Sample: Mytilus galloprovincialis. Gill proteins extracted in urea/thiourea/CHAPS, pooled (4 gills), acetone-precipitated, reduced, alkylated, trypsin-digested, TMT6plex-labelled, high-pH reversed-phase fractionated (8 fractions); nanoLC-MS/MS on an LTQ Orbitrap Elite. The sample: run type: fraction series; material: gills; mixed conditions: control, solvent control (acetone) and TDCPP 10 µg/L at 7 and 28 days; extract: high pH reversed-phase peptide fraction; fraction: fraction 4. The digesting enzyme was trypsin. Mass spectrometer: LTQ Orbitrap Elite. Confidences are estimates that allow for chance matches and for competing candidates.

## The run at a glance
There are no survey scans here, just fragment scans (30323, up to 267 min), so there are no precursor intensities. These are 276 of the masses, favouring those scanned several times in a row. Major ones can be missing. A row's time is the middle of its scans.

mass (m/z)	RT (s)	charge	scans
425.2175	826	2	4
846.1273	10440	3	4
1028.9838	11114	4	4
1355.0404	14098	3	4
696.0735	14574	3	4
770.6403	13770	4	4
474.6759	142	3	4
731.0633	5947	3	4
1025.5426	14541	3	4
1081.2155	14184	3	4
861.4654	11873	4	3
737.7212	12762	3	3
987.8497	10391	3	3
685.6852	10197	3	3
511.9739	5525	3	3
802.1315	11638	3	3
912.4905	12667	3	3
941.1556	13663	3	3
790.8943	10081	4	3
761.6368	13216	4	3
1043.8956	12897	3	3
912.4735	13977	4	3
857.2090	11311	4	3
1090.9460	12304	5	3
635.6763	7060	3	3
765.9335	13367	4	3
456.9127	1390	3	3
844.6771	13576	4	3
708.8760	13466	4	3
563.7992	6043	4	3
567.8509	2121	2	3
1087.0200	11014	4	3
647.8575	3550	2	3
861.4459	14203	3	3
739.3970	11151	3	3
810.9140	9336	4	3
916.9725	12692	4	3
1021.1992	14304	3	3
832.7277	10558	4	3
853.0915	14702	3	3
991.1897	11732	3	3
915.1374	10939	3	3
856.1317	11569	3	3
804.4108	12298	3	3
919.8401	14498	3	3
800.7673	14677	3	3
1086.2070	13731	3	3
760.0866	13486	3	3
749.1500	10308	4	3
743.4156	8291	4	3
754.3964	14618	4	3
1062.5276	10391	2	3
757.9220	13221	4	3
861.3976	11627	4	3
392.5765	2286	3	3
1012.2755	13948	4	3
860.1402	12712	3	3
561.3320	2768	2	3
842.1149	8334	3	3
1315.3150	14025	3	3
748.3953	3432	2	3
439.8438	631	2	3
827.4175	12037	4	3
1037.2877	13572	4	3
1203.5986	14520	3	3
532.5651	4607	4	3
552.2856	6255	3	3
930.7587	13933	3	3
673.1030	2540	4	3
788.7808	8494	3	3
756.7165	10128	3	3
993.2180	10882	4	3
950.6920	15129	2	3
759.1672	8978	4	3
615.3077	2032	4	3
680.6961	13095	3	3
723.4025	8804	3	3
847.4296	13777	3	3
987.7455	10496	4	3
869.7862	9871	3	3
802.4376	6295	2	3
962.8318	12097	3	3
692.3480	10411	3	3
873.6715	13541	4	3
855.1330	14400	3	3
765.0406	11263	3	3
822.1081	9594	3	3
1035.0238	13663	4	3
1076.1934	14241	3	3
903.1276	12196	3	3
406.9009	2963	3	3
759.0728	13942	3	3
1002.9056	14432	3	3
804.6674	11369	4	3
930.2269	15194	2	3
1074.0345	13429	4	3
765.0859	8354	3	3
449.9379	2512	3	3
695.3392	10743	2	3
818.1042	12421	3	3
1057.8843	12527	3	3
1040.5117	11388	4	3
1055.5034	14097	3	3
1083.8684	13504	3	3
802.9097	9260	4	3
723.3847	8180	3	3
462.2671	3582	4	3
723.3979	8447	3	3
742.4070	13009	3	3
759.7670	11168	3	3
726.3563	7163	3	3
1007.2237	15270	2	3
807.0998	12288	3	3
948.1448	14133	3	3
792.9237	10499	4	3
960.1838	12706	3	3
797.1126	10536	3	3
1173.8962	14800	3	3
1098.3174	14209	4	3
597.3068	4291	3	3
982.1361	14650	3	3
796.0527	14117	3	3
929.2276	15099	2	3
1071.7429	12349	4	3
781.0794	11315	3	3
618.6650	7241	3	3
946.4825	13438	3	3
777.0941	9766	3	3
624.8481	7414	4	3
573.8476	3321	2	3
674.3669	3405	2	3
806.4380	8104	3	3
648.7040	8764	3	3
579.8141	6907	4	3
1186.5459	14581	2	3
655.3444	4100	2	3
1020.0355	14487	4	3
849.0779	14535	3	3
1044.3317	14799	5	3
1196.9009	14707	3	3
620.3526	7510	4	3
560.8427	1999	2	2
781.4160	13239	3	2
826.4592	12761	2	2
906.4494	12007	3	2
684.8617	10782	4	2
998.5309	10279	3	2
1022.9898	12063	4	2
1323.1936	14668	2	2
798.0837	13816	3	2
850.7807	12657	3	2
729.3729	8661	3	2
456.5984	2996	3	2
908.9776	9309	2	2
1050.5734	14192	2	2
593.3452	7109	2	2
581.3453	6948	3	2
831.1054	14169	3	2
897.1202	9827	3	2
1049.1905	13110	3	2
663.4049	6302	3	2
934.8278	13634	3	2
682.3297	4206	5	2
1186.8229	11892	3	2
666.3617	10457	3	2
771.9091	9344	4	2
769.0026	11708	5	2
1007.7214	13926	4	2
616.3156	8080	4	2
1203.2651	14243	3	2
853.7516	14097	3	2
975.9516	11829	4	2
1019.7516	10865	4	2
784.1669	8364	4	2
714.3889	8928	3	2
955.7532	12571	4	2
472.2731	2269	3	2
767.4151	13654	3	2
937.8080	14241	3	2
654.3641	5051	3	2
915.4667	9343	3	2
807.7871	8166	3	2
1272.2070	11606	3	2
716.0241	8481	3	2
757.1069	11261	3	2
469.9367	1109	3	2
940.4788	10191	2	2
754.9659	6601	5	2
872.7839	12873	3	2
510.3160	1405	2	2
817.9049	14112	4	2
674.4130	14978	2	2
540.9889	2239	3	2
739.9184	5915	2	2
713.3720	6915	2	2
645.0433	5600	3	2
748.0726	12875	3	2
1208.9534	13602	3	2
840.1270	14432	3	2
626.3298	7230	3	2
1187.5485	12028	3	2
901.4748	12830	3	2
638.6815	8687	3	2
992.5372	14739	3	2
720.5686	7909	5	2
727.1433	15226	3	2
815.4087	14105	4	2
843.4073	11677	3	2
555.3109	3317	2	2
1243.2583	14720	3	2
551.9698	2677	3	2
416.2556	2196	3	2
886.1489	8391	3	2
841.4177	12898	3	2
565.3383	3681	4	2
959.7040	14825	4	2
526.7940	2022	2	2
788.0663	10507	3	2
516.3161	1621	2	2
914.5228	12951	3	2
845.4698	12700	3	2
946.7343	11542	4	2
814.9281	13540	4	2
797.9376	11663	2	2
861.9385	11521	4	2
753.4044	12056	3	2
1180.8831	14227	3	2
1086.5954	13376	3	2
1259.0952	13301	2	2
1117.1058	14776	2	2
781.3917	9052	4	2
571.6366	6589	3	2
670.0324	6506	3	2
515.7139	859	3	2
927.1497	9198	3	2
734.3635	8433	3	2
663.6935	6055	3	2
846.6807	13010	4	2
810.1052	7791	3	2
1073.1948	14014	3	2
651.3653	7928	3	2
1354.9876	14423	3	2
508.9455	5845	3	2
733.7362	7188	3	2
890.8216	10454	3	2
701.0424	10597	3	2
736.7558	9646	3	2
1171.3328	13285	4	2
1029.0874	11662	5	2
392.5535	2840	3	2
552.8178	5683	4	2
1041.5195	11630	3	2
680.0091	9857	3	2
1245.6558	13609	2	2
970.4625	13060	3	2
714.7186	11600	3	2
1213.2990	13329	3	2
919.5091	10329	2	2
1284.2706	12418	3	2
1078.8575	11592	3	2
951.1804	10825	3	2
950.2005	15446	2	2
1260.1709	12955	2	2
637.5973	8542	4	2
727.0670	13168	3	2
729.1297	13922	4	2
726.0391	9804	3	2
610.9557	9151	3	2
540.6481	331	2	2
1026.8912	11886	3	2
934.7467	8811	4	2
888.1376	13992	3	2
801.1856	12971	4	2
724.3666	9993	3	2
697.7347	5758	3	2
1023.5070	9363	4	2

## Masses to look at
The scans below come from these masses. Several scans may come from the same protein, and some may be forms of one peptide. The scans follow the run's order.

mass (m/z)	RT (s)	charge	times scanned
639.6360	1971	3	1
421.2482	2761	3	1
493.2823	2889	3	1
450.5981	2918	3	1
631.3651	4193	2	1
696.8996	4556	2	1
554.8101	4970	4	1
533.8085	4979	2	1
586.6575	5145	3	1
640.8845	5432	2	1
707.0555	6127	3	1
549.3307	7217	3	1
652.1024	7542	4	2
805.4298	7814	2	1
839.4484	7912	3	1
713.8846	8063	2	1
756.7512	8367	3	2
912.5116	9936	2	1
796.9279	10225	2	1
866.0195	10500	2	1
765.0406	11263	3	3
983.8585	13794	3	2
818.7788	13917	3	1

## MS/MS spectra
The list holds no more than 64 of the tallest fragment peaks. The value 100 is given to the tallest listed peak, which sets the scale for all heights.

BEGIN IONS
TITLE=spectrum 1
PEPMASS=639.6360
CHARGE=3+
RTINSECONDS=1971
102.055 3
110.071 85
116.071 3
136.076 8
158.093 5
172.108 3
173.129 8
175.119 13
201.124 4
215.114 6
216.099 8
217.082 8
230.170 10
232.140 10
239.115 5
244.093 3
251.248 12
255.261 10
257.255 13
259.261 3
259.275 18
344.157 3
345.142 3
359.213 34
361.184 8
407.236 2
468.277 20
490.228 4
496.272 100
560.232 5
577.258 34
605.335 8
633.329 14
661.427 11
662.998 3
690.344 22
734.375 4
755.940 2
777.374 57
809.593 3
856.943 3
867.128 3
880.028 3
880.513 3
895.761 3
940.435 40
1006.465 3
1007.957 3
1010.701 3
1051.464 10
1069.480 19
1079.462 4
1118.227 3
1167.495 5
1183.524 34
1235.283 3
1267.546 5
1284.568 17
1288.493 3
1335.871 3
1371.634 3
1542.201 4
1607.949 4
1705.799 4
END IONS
Match: (tmt)-EHHTNEYSISEEGR, 99%
Protein: protein-glutamine gamma-glutamyltransferase (MGAL_10B019005, A0A8B6HHP6)
Marked peaks:
m/z 102.055: immonium E
m/z 110.071: immonium H
m/z 136.076: immonium Y
m/z 158.093: y1-NH3
m/z 173.129: int SI-CO
m/z 175.119: y1
m/z 201.124: int SI
m/z 215.114: y2-NH3
m/z 216.099: int TN
m/z 217.082: int SE
m/z 230.170: tag ion
m/z 232.140: y2
m/z 239.115: int HT
m/z 244.093: int NE
m/z 344.157: y3-NH3
m/z 345.142: int TNE
m/z 359.213: b1
m/z 361.184: y3
m/z 468.277: a2
m/z 490.228: y4
m/z 496.272: b2
m/z 560.232: y5-NH3
m/z 577.258: y5
m/z 605.335: a3
m/z 633.329: b3
m/z 690.344: y6
m/z 734.375: b4
m/z 777.374: y7
m/z 940.435: y8
m/z 1051.464: y9-H2O
m/z 1069.480: y9
m/z 1183.524: y10
m/z 1267.546: y11-NH3
m/z 1284.568: y11

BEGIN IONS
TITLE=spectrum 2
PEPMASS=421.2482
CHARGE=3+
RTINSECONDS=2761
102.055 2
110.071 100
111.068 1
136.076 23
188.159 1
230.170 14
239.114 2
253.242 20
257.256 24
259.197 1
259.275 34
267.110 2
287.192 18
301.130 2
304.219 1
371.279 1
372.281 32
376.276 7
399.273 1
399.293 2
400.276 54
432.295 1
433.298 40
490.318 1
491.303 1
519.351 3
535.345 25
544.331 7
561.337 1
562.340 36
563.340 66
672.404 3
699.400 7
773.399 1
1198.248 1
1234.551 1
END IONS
Match: (tmt)-GIYHEGK(tmt), 99%
Protein: protein-glutamine gamma-glutamyltransferase (MGAL_10B019005, A0A8B6HHP6)
Marked peaks:
m/z 102.055: immonium E
m/z 110.071: immonium H
m/z 136.076: immonium Y
m/z 230.170: tag ion
m/z 239.114: int HE-CO
m/z 259.197: a1
m/z 267.110: int HE
m/z 287.192: b1
m/z 301.130: int YH
m/z 372.281: a2
m/z 376.276: y1
m/z 400.276: b2
m/z 433.298: y2
m/z 535.345: a3
m/z 544.331: y3-H2O
m/z 562.340: y3
m/z 563.340: b3
m/z 699.400: y4

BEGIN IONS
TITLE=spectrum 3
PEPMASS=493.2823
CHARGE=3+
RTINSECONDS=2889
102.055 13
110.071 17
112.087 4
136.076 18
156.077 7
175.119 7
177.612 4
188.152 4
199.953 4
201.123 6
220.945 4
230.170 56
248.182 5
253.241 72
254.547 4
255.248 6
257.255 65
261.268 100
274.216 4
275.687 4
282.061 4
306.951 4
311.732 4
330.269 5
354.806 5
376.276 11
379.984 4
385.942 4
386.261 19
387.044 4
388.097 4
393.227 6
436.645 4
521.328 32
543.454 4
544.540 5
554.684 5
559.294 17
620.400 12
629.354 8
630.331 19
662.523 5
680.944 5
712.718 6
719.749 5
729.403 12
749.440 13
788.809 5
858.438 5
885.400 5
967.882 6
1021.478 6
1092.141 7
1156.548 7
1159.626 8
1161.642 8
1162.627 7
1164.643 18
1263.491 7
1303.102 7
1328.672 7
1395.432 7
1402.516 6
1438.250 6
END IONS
Match: YK(tmt)VEVAAQANR, 99%
Protein: 14-3-3 protein gamma/eta (MGAL_10B084759, A0A8B6CDR3)
Marked peaks:
m/z 102.055: immonium E
m/z 112.087: immonium R-NH3
m/z 136.076: immonium Y
m/z 175.119: y1
m/z 230.170: tag ion
m/z 521.328: b2
m/z 559.294: y5
m/z 620.400: b3
m/z 630.331: y6
m/z 729.403: y7
m/z 749.440: b4
m/z 858.438: y8

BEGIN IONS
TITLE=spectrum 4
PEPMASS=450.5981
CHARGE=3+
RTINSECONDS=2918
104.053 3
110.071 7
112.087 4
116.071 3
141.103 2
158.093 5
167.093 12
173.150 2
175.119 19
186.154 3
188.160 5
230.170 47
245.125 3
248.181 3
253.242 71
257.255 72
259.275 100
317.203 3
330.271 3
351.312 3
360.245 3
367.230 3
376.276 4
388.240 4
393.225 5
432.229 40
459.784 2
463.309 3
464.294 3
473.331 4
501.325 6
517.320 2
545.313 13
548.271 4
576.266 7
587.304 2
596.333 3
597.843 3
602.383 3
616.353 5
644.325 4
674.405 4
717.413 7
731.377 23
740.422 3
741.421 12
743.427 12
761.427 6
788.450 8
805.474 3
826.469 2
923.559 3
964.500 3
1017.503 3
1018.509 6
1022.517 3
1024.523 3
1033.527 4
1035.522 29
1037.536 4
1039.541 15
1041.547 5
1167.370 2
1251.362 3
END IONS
Match: (tmt)-SDLADK(tmt)SR, 95%
Protein: 14-3-3 protein gamma/eta (MGAL_10B084759, A0A8B6CDR3)
Marked peaks:
m/z 112.087: immonium R-NH3
m/z 158.093: y1-NH3
m/z 175.119: y1
m/z 230.170: tag ion
m/z 245.125: y2-NH3
m/z 317.203: b1
m/z 432.229: b2
m/z 459.784: y6++
m/z 517.320: a3
m/z 545.313: b3
m/z 602.383: y3-NH3
m/z 616.353: b4
m/z 717.413: y4-NH3
m/z 731.377: b5
m/z 788.450: y5-NH3
m/z 805.474: y5

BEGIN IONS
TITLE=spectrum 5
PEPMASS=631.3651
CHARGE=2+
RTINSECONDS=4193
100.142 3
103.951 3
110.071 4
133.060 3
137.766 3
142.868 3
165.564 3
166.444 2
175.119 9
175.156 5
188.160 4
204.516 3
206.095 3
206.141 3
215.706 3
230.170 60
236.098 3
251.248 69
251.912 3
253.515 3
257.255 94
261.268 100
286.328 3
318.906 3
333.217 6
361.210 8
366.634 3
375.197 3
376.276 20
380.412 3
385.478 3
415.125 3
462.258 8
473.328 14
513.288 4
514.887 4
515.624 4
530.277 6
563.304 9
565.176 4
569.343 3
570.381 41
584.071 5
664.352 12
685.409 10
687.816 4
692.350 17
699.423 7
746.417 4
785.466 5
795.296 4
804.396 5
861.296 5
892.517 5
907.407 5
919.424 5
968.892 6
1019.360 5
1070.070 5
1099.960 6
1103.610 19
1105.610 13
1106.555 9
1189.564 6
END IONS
Match: (tmt)-MTTEPPK(tmt), 80%
Protein: Dynein axonemal heavy chain 2 (MGAL_10B068513, A0A8B6HAM2), if the peptide is right
Marked peaks:
m/z 230.170: tag ion
m/z 333.217: a1
m/z 361.210: b1
m/z 376.276: y1
m/z 462.258: b2
m/z 473.328: y2
m/z 563.304: b3
m/z 570.381: y3
m/z 664.352: a4
m/z 692.350: b4
m/z 699.423: y4

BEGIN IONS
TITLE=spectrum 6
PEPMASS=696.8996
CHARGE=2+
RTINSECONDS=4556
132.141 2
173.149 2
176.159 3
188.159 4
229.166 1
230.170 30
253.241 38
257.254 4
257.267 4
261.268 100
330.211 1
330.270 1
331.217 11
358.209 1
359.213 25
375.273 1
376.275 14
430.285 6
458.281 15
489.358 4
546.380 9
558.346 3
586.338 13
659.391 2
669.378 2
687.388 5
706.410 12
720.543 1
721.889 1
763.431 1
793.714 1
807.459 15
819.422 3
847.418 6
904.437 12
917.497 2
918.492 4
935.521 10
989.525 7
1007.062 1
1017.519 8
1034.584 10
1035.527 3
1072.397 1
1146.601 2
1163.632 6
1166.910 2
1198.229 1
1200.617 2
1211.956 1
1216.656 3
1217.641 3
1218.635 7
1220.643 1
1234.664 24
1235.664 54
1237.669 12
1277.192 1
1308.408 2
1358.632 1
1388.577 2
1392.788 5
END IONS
Match: (tmt)-ELNNM(ox)GIK(tmt), 98%
Protein: Cornifelin-like protein (MGAL_10B038479, A0A8B6FD84)
Marked peaks:
m/z 230.170: tag ion
m/z 331.217: a1
m/z 359.213: b1
m/z 376.275: y1
m/z 489.358: y2
m/z 546.380: y3
m/z 558.346: a3
m/z 586.338: b3
m/z 807.459: y5
m/z 819.422: a5
m/z 847.418: b5
m/z 904.437: b6
m/z 989.525: a7
m/z 1017.519: b7
m/z 1034.584: y7
m/z 1392.788: parent

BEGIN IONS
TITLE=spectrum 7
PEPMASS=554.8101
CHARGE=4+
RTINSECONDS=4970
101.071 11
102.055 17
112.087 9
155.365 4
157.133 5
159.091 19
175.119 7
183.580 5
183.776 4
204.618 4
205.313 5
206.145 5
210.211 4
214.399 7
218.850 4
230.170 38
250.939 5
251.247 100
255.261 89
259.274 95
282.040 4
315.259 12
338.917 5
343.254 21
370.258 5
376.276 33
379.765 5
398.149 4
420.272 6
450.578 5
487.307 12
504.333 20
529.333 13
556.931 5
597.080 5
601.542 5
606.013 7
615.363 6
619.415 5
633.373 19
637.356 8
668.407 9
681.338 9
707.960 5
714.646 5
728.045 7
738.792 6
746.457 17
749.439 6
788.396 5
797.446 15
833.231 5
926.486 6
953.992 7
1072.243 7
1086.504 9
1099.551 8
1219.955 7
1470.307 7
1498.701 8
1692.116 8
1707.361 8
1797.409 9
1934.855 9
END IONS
Match: (tmt)-IWREEQQDRLEQK(tmt), 98%
Protein: Clathrin light chain (MGAL_10B073122, A0A8B6DB95)
Marked peaks:
m/z 101.071: immonium Q
m/z 102.055: immonium E
m/z 112.087: immonium R-NH3
m/z 159.091: immonium W
m/z 230.170: tag ion
m/z 315.259: a1
m/z 343.254: b1
m/z 376.276: y1
m/z 487.307: y2-NH3
m/z 504.333: y2
m/z 529.333: b2
m/z 615.363: y3-H2O
m/z 633.373: y3
m/z 637.356: y8++
m/z 668.407: b3-NH3
m/z 746.457: y4
m/z 797.446: b4-NH3
m/z 926.486: b5-NH3

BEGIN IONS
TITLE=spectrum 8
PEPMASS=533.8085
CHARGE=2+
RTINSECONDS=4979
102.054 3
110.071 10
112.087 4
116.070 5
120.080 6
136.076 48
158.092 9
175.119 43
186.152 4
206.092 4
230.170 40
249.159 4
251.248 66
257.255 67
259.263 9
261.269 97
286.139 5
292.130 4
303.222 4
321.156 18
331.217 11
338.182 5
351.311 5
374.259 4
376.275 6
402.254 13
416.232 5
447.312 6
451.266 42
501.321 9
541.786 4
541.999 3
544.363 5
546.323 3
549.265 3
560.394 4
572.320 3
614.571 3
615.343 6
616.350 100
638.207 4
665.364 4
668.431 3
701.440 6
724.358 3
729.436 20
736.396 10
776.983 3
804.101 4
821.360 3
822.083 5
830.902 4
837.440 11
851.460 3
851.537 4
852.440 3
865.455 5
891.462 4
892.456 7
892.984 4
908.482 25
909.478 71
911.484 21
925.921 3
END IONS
Match: (tmt)-TAVDLYR, 99%
Protein: 26S proteasome non-ATPase regulatory subunit 2 (MGAL_10B074769, A0A8B6HPY9)
Marked peaks:
m/z 112.087: immonium R-NH3
m/z 136.076: immonium Y
m/z 158.092: y1-NH3
m/z 175.119: y1
m/z 230.170: tag ion
m/z 286.139: int AVD
m/z 303.222: a1
m/z 321.156: y2-NH3
m/z 331.217: b1
m/z 338.182: y2
m/z 374.259: a2
m/z 402.254: b2
m/z 451.266: y3
m/z 501.321: b3
m/z 549.265: y4-NH3
m/z 616.350: b4
m/z 665.364: y5
m/z 701.440: a5
m/z 729.436: b5
m/z 736.396: y6

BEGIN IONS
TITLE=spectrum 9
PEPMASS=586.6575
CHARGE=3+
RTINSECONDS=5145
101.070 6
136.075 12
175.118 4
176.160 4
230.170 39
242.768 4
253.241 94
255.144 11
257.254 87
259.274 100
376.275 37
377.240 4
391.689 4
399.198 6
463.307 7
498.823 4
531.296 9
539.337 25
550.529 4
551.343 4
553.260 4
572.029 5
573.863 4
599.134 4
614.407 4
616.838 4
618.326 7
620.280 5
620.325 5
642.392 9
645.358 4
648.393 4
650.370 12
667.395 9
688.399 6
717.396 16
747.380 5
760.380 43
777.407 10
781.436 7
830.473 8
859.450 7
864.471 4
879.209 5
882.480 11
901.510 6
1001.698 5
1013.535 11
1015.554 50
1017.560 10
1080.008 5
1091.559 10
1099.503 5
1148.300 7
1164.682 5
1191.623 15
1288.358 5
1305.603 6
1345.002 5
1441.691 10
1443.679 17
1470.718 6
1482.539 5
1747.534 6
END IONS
Match: (tmt)-FREDVTNQYK(tmt), 99%
Protein: a variant or close relative of protein-glutamine gamma-glutamyltransferase (MGAL_10B019005, A0A8B6HHP6)
Marked peaks:
m/z 101.070: immonium Q
m/z 136.075: immonium Y
m/z 230.170: tag ion
m/z 376.275: y1
m/z 377.240: b1
m/z 539.337: y2
m/z 645.358: b3-NH3
m/z 650.370: y3-NH3
m/z 667.395: y3
m/z 760.380: b4-NH3
m/z 777.407: b4
m/z 781.436: y4
m/z 859.450: b5-NH3
m/z 864.471: y5-H2O
m/z 882.480: y5
m/z 1091.559: b7

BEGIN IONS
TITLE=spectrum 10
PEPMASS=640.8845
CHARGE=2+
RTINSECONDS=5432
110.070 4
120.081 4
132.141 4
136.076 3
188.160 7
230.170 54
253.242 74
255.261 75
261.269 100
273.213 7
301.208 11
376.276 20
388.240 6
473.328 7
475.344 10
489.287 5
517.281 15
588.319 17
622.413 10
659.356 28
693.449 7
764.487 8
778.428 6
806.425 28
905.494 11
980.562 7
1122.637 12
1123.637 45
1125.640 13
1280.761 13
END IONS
Match: (tmt)-ASEAAFVK(tmt), 99%
Protein: Clathrin light chain (MGAL_10B073122, A0A8B6DB95)
Marked peaks:
m/z 120.081: immonium F
m/z 230.170: tag ion
m/z 273.213: a1
m/z 301.208: b1
m/z 376.276: y1
m/z 388.240: b2
m/z 475.344: y2
m/z 489.287: a3
m/z 517.281: b3
m/z 588.319: b4
m/z 622.413: y3
m/z 659.356: b5
m/z 693.449: y4
m/z 764.487: y5
m/z 778.428: a6
m/z 806.425: b6
m/z 905.494: b7
m/z 980.562: y7
m/z 1280.761: parent

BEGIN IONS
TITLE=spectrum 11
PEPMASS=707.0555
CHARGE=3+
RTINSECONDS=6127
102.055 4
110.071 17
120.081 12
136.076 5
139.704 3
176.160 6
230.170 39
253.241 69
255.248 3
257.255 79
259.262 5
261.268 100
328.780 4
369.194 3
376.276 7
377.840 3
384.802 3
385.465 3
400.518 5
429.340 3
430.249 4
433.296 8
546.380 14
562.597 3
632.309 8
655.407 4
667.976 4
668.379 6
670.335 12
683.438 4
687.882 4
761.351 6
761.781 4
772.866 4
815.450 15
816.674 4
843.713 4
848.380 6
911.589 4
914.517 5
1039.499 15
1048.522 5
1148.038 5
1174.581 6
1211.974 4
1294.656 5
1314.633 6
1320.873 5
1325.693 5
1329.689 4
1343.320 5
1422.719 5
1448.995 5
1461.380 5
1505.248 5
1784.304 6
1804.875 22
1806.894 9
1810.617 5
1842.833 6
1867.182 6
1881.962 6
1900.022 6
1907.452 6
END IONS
Match: (tmt)-AESDESK(tmt)VFYEK(tmt), 90%
Protein: 14-3-3 protein gamma/eta (MGAL_10B084759, A0A8B6CDR3)
Marked peaks:
m/z 102.055: immonium E
m/z 120.081: immonium F
m/z 136.076: immonium Y
m/z 230.170: tag ion
m/z 376.276: y1
m/z 430.249: b2
m/z 632.309: b4
m/z 668.379: y3
m/z 761.351: b5
m/z 815.450: y4
m/z 848.380: b6
m/z 914.517: y5

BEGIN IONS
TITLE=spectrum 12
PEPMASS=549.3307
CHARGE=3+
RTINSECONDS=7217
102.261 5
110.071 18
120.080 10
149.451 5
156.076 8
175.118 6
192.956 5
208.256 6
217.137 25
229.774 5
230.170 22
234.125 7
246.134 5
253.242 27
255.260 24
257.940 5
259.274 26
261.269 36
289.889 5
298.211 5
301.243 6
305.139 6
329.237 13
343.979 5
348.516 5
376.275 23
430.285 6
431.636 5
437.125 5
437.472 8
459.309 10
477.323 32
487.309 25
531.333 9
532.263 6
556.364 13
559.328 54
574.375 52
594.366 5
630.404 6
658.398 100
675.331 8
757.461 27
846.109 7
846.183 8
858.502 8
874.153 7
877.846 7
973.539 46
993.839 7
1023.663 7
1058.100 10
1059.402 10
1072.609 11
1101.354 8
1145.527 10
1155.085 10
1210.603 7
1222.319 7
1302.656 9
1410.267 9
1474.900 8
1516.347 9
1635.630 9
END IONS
Match: (tmt)-VTEVVTDVPTK(tmt), 99%
Protein: Copper transport protein ATOX1 (MGAL_10B009303, A0A8B6D2Y5)
Marked peaks:
m/z 230.170: tag ion
m/z 301.243: a1
m/z 329.237: b1
m/z 376.275: y1
m/z 430.285: b2
m/z 459.309: y2-H2O
m/z 477.323: y2
m/z 531.333: a3
m/z 556.364: y3-H2O
m/z 559.328: b3
m/z 574.375: y3
m/z 630.404: a4
m/z 658.398: b4
m/z 757.461: b5
m/z 973.539: b7
m/z 1072.609: b8

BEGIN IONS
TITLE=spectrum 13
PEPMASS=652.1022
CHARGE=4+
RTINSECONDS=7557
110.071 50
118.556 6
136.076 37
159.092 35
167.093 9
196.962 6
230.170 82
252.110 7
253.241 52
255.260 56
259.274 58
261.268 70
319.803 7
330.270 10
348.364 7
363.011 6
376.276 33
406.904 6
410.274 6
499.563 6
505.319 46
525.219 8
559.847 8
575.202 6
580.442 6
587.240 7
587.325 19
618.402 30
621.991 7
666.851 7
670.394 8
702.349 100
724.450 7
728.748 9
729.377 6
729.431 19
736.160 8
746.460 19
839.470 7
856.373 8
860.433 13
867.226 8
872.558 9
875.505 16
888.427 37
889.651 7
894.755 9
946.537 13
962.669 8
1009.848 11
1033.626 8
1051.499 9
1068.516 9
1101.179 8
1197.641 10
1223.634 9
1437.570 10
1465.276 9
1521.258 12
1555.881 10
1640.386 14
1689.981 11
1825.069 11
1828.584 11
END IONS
Match: (tmt)-ELDDWYK(tmt)HNAEQLEK(tmt), 99%
Protein: Clathrin light chain (MGAL_10B073122, A0A8B6DB95)
Marked peaks:
m/z 110.071: immonium H
m/z 136.076: immonium Y
m/z 159.092: immonium W
m/z 230.170: tag ion
m/z 252.110: int HN
m/z 376.276: y1
m/z 505.319: y2
m/z 587.325: b3
m/z 618.402: y3
m/z 702.349: b4
m/z 729.431: y4-NH3
m/z 746.460: y4
m/z 860.433: a5
m/z 875.505: y5
m/z 888.427: b5
m/z 946.537: y6
m/z 1051.499: b6
m/z 1197.641: y8

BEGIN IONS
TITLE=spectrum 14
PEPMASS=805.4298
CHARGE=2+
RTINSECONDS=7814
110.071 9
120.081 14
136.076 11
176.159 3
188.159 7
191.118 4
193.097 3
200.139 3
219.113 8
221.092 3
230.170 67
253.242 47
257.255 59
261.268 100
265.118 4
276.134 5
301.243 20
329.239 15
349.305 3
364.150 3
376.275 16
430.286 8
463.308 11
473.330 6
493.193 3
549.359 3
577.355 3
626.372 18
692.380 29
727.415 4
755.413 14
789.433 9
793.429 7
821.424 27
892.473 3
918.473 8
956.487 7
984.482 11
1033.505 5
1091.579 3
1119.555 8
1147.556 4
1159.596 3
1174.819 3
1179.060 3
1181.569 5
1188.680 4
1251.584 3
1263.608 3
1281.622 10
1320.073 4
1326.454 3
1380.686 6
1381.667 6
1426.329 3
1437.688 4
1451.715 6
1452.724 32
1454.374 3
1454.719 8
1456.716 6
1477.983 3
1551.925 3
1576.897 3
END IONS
Match: (tmt)-VTFDEYYSK(tmt), 99%
Protein: protein-glutamine gamma-glutamyltransferase (MGAL_10B019005, A0A8B6HHP6)
Marked peaks:
m/z 120.081: immonium F
m/z 136.076: immonium Y
m/z 230.170: tag ion
m/z 301.243: a1
m/z 329.239: b1
m/z 364.150: int TFD
m/z 376.275: y1
m/z 430.286: b2
m/z 463.308: y2
m/z 493.193: int TFDE
m/z 549.359: a3
m/z 577.355: b3
m/z 626.372: y3
m/z 692.380: b4
m/z 789.433: y4
m/z 793.429: a5
m/z 821.424: b5
m/z 918.473: y5
m/z 956.487: a6
m/z 984.482: b6
m/z 1033.505: y6
m/z 1119.555: a7
m/z 1147.556: b7
m/z 1263.608: y8-H2O
m/z 1281.622: y8

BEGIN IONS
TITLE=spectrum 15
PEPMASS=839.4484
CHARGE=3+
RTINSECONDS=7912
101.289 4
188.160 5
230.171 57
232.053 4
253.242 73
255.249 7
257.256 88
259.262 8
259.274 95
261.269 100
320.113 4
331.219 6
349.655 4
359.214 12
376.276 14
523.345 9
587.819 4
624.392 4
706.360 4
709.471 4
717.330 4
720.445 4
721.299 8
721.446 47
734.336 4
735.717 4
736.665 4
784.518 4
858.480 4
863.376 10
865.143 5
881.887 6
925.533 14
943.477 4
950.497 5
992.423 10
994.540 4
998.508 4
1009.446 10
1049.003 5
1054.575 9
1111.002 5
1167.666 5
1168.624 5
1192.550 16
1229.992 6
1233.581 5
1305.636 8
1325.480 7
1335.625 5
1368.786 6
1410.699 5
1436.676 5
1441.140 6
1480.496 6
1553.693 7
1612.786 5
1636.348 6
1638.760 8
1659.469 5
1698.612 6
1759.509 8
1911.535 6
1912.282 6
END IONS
Match: (tmt)-ETC(cam)NEEK(tmt)IEGFPTFK(tmt), 99%
Protein: Protein disulfide isomerase family A, member 5 (MGAL_10B034982, A0A8B6H751)
Marked peaks:
m/z 230.171: tag ion
m/z 331.219: a1
m/z 359.214: b1
m/z 376.276: y1
m/z 523.345: y2
m/z 624.392: y3
m/z 721.446: y4
m/z 734.336: b4
m/z 863.376: b5
m/z 925.533: y6
m/z 992.423: b6
m/z 1054.575: y7
m/z 1167.666: y8

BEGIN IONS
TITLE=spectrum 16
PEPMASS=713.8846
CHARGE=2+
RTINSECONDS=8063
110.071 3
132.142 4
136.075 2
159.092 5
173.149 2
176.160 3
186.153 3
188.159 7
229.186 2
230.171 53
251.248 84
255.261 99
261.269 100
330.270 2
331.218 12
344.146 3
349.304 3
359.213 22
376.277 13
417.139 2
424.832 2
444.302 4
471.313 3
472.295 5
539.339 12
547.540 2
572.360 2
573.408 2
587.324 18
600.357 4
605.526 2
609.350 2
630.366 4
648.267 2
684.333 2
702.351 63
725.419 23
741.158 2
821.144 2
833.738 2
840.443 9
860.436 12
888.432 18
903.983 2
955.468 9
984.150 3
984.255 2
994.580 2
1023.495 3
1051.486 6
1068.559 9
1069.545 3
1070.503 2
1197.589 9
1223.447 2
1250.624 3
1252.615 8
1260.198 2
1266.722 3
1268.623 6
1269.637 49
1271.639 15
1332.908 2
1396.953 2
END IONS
Relative to scan 13, the neutral mass is about 1178.63 Da lighter. Shared peaks include that scan's b3, b4, b5, b6 and y1.
Match: (tmt)-ELDDWYK(tmt), 99%
Protein: Clathrin light chain (MGAL_10B073122, A0A8B6DB95)
Marked peaks:
m/z 136.075: immonium Y
m/z 159.092: immonium W
m/z 230.171: tag ion
m/z 331.218: a1
m/z 344.146: int LDD
m/z 359.213: b1
m/z 376.277: y1
m/z 417.139: int DDW
m/z 444.302: a2
m/z 472.295: b2
m/z 539.339: y2
m/z 587.324: b3
m/z 684.333: b4-H2O
m/z 702.351: b4
m/z 725.419: y3
m/z 840.443: y4
m/z 860.436: a5
m/z 888.432: b5
m/z 955.468: y5
m/z 1023.495: a6
m/z 1051.486: b6
m/z 1068.559: y6

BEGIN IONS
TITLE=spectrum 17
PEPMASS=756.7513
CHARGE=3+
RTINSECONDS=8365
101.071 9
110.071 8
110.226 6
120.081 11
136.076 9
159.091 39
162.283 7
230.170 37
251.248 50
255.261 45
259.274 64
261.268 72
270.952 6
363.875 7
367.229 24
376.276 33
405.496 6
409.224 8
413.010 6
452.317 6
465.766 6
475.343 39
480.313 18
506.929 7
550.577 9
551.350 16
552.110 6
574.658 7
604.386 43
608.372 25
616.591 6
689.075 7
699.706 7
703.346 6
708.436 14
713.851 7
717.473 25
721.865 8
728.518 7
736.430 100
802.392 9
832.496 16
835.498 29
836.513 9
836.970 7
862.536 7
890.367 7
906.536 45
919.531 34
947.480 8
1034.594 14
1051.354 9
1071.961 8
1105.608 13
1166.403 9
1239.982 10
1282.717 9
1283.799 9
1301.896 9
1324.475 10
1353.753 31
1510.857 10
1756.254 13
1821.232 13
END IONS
Match: (tmt)-HIAGQVAQEWSDLEVK(tmt), 99%
Protein: 26S proteasome non-ATPase regulatory subunit 2 (MGAL_10B074769, A0A8B6HPY9)
Marked peaks:
m/z 101.071: immonium Q
m/z 110.071: immonium H
m/z 159.091: immonium W
m/z 230.170: tag ion
m/z 367.229: b1
m/z 376.276: y1
m/z 452.317: a2
m/z 475.343: y2
m/z 480.313: b2
m/z 551.350: b3
m/z 604.386: y3
m/z 608.372: b4
m/z 708.436: a5
m/z 717.473: y4
m/z 736.430: b5
m/z 832.496: y5
m/z 835.498: b6
m/z 906.536: b7
m/z 919.531: y6
m/z 1034.594: b8
m/z 1105.608: y7

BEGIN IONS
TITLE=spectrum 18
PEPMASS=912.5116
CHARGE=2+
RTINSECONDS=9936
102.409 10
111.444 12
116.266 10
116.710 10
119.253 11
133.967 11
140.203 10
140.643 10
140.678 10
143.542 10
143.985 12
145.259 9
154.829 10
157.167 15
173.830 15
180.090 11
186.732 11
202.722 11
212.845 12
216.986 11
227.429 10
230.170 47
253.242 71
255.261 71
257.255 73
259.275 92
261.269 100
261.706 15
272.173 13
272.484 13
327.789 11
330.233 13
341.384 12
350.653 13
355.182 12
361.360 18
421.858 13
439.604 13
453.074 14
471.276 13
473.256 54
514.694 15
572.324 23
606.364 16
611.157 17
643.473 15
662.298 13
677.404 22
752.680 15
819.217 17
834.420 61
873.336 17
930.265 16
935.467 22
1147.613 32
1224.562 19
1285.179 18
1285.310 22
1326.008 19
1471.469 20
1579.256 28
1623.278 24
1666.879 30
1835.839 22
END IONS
Match: (tmt)-QDVFDTLVATEK(tmt), 99%
Protein: Patched 1 (MGAL_10B005736, A0A8B6DY98)
Marked peaks:
m/z 230.170: tag ion
m/z 330.233: a1
m/z 473.256: b2
m/z 572.324: b3
m/z 606.364: y3
m/z 677.404: y4
m/z 834.420: b5
m/z 935.467: b6
m/z 1147.613: b8

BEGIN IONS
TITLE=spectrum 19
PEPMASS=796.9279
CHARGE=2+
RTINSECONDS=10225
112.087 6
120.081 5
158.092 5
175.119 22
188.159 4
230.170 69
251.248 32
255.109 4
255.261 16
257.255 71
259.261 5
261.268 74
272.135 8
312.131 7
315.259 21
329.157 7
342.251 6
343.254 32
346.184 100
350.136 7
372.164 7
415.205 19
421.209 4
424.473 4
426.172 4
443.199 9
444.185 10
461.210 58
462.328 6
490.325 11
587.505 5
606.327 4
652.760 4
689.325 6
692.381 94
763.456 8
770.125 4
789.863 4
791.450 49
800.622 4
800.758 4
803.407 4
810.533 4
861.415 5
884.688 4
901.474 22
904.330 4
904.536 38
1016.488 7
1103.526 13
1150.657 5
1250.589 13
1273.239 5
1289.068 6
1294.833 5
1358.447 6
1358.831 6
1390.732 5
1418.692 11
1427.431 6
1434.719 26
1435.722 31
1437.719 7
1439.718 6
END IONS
Match: (tmt)-LFSDVLIDN(deam)GNR, 99%
Protein: a variant or close relative of protein-glutamine gamma-glutamyltransferase (MGAL_10B019005, A0A8B6HHP6)
Marked peaks:
m/z 112.087: immonium R-NH3
m/z 120.081: immonium F
m/z 158.092: y1-NH3
m/z 175.119: y1
m/z 230.170: tag ion
m/z 272.135: y2-NH3
m/z 315.259: a1
m/z 329.157: y3-NH3
m/z 343.254: b1
m/z 346.184: y3
m/z 350.136: int FSD
m/z 443.199: y4-H2O
m/z 444.185: y4-NH3
m/z 461.210: y4
m/z 462.328: a2
m/z 490.325: b2
m/z 689.325: y6
m/z 692.381: b4
m/z 763.456: a5
m/z 791.450: b5
m/z 901.474: y8
m/z 904.536: b6
m/z 1103.526: y10

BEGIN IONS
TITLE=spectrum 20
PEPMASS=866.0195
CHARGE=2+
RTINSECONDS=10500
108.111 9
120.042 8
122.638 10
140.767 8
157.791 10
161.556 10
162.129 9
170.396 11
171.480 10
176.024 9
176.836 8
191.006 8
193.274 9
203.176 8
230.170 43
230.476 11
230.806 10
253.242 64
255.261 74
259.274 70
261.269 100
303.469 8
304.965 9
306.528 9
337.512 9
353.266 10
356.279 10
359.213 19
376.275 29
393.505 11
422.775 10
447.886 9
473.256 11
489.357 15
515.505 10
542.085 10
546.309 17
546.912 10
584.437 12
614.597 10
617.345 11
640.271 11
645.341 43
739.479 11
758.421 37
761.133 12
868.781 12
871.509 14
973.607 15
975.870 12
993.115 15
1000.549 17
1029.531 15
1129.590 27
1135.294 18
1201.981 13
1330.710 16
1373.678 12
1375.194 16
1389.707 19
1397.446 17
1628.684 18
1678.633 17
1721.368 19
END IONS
Match: (tmt)-ENTAILEELIK(tmt), 99%
Protein: Patched 1 (MGAL_10B005736, A0A8B6DY98)
Marked peaks:
m/z 230.170: tag ion
m/z 359.213: b1
m/z 376.275: y1
m/z 473.256: b2
m/z 489.357: y2
m/z 546.309: a3
m/z 617.345: a4
m/z 645.341: b4
m/z 758.421: b5
m/z 871.509: b6
m/z 973.607: y6
m/z 1000.549: b7
m/z 1129.590: b8

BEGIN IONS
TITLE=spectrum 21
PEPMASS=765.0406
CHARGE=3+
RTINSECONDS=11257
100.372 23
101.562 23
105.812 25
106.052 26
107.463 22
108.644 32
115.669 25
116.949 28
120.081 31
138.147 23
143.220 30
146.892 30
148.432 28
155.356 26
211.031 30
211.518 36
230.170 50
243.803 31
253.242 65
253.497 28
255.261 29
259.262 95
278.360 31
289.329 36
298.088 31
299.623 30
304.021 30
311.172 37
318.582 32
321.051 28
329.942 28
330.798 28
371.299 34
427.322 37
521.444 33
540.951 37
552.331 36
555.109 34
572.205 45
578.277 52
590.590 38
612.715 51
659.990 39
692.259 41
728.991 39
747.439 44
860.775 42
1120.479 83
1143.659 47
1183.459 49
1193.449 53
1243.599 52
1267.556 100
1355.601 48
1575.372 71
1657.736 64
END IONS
Match: unassigned

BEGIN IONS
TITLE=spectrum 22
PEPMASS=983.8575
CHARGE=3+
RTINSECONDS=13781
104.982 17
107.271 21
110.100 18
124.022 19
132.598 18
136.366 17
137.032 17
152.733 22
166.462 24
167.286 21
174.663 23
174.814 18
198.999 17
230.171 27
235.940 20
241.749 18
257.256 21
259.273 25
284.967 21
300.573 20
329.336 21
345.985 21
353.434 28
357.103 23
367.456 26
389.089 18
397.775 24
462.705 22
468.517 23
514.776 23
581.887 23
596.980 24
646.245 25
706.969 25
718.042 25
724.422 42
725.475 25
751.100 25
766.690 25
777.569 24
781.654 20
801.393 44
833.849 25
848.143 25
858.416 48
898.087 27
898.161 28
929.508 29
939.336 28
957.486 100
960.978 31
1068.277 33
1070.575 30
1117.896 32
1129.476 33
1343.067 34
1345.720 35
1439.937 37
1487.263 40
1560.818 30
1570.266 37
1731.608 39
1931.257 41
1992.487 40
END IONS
Match: (tmt)-DQNVDGVLAAVDATIDSQIAGQYK(tmt), 60%
Protein: Protein disulfide isomerase family A, member 5 (MGAL_10B034982, A0A8B6H751), if the peptide is right
Marked peaks:
m/z 230.171: tag ion
m/z 724.422: y4
m/z 801.393: b5
m/z 858.416: b6
m/z 957.486: b7
m/z 1070.575: b8

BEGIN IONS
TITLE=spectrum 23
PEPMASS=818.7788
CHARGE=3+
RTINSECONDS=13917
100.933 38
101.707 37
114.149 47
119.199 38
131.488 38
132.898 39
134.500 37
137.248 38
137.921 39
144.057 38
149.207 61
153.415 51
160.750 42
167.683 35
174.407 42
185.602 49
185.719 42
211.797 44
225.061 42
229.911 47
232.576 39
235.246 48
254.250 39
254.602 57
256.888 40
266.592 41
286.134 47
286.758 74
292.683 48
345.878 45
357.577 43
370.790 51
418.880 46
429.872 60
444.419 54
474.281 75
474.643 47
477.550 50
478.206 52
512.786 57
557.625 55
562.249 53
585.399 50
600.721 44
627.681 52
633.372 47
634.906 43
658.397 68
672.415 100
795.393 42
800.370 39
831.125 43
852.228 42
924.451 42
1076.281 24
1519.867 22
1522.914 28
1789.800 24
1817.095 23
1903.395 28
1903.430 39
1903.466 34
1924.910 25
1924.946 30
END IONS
Match: no peptide assigned

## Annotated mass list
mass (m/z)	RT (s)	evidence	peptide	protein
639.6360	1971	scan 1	(tmt)-EHHTNEYSISEEGR	protein-glutamine gamma-glutamyltransferase (A0A8B6HHP6)
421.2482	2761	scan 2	(tmt)-GIYHEGK(tmt)	protein-glutamine gamma-glutamyltransferase (A0A8B6HHP6)
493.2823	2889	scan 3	YK(tmt)VEVAAQANR	14-3-3 protein gamma/eta (A0A8B6CDR3)
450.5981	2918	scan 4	(tmt)-SDLADK(tmt)SR	14-3-3 protein gamma/eta (A0A8B6CDR3)
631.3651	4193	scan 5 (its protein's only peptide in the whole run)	(tmt)-MTTEPPK(tmt) (uncertain)	Dynein axonemal heavy chain 2 (A0A8B6HAM2), if the peptide is right (rests on one peptide)
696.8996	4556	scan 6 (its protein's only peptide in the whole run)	(tmt)-ELNNM(ox)GIK(tmt)	Cornifelin-like protein (A0A8B6FD84) (rests on one peptide)
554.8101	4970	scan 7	(tmt)-IWREEQQDRLEQK(tmt)	Clathrin light chain (A0A8B6DB95)
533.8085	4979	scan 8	(tmt)-TAVDLYR	26S proteasome non-ATPase regulatory subunit 2 (A0A8B6HPY9)
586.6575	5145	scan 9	(tmt)-FREDVTNQYK(tmt)	a variant or close relative of protein-glutamine gamma-glutamyltransferase (A0A8B6HHP6)
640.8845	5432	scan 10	(tmt)-ASEAAFVK(tmt)	Clathrin light chain (A0A8B6DB95)
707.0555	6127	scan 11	(tmt)-AESDESK(tmt)VFYEK(tmt)	14-3-3 protein gamma/eta (A0A8B6CDR3)
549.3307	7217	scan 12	(tmt)-VTEVVTDVPTK(tmt)	Copper transport protein ATOX1 (A0A8B6D2Y5)
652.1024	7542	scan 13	(tmt)-ELDDWYK(tmt)HNAEQLEK(tmt)	Clathrin light chain (A0A8B6DB95)
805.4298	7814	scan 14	(tmt)-VTFDEYYSK(tmt)	protein-glutamine gamma-glutamyltransferase (A0A8B6HHP6)
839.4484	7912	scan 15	(tmt)-ETC(cam)NEEK(tmt)IEGFPTFK(tmt)	Protein disulfide isomerase family A, member 5 (A0A8B6H751)
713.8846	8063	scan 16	(tmt)-ELDDWYK(tmt)	Clathrin light chain (A0A8B6DB95)
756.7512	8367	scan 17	(tmt)-HIAGQVAQEWSDLEVK(tmt)	26S proteasome non-ATPase regulatory subunit 2 (A0A8B6HPY9)
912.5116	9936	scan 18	(tmt)-QDVFDTLVATEK(tmt)	Patched 1 (A0A8B6DY98)
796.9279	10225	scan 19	(tmt)-LFSDVLIDN(deam)GNR	a variant or close relative of protein-glutamine gamma-glutamyltransferase (A0A8B6HHP6)
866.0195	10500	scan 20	(tmt)-ENTAILEELIK(tmt)	Patched 1 (A0A8B6DY98)
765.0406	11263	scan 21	unlabelled	-
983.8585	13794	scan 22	(tmt)-DQNVDGVLAAVDATIDSQIAGQYK(tmt) (uncertain)	Protein disulfide isomerase family A, member 5 (A0A8B6H751), if the peptide is right
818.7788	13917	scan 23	unlabelled	-

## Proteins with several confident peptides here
- Scans 1, 2, 9, 14 and 19: 5 peptides of protein-glutamine gamma-glutamyltransferase (MGAL_10B019005, A0A8B6HHP6) or of its close relatives.
- Scans 3, 4 and 11: 3 peptides of 14-3-3 protein gamma/eta (MGAL_10B084759, A0A8B6CDR3). These scans cover residues 114-125 and 133-151 of its 250 residues.
- Scans 7, 10, 13 and 16: 4 peptides of Clathrin light chain (MGAL_10B073122, A0A8B6DB95). These scans cover residues 106-118, 136-150 and 161-168 of its 216 residues.
- Scans 8 and 17: 2 peptides of 26S proteasome non-ATPase regulatory subunit 2 (MGAL_10B074769, A0A8B6HPY9). These scans cover residues 145-160 and 235-241 of its 901 residues.
- Scans 18 and 20: 2 peptides of Patched 1 (MGAL_10B005736, A0A8B6DY98). These scans cover residues 1076-1087 and 1210-1220 of its 1638 residues.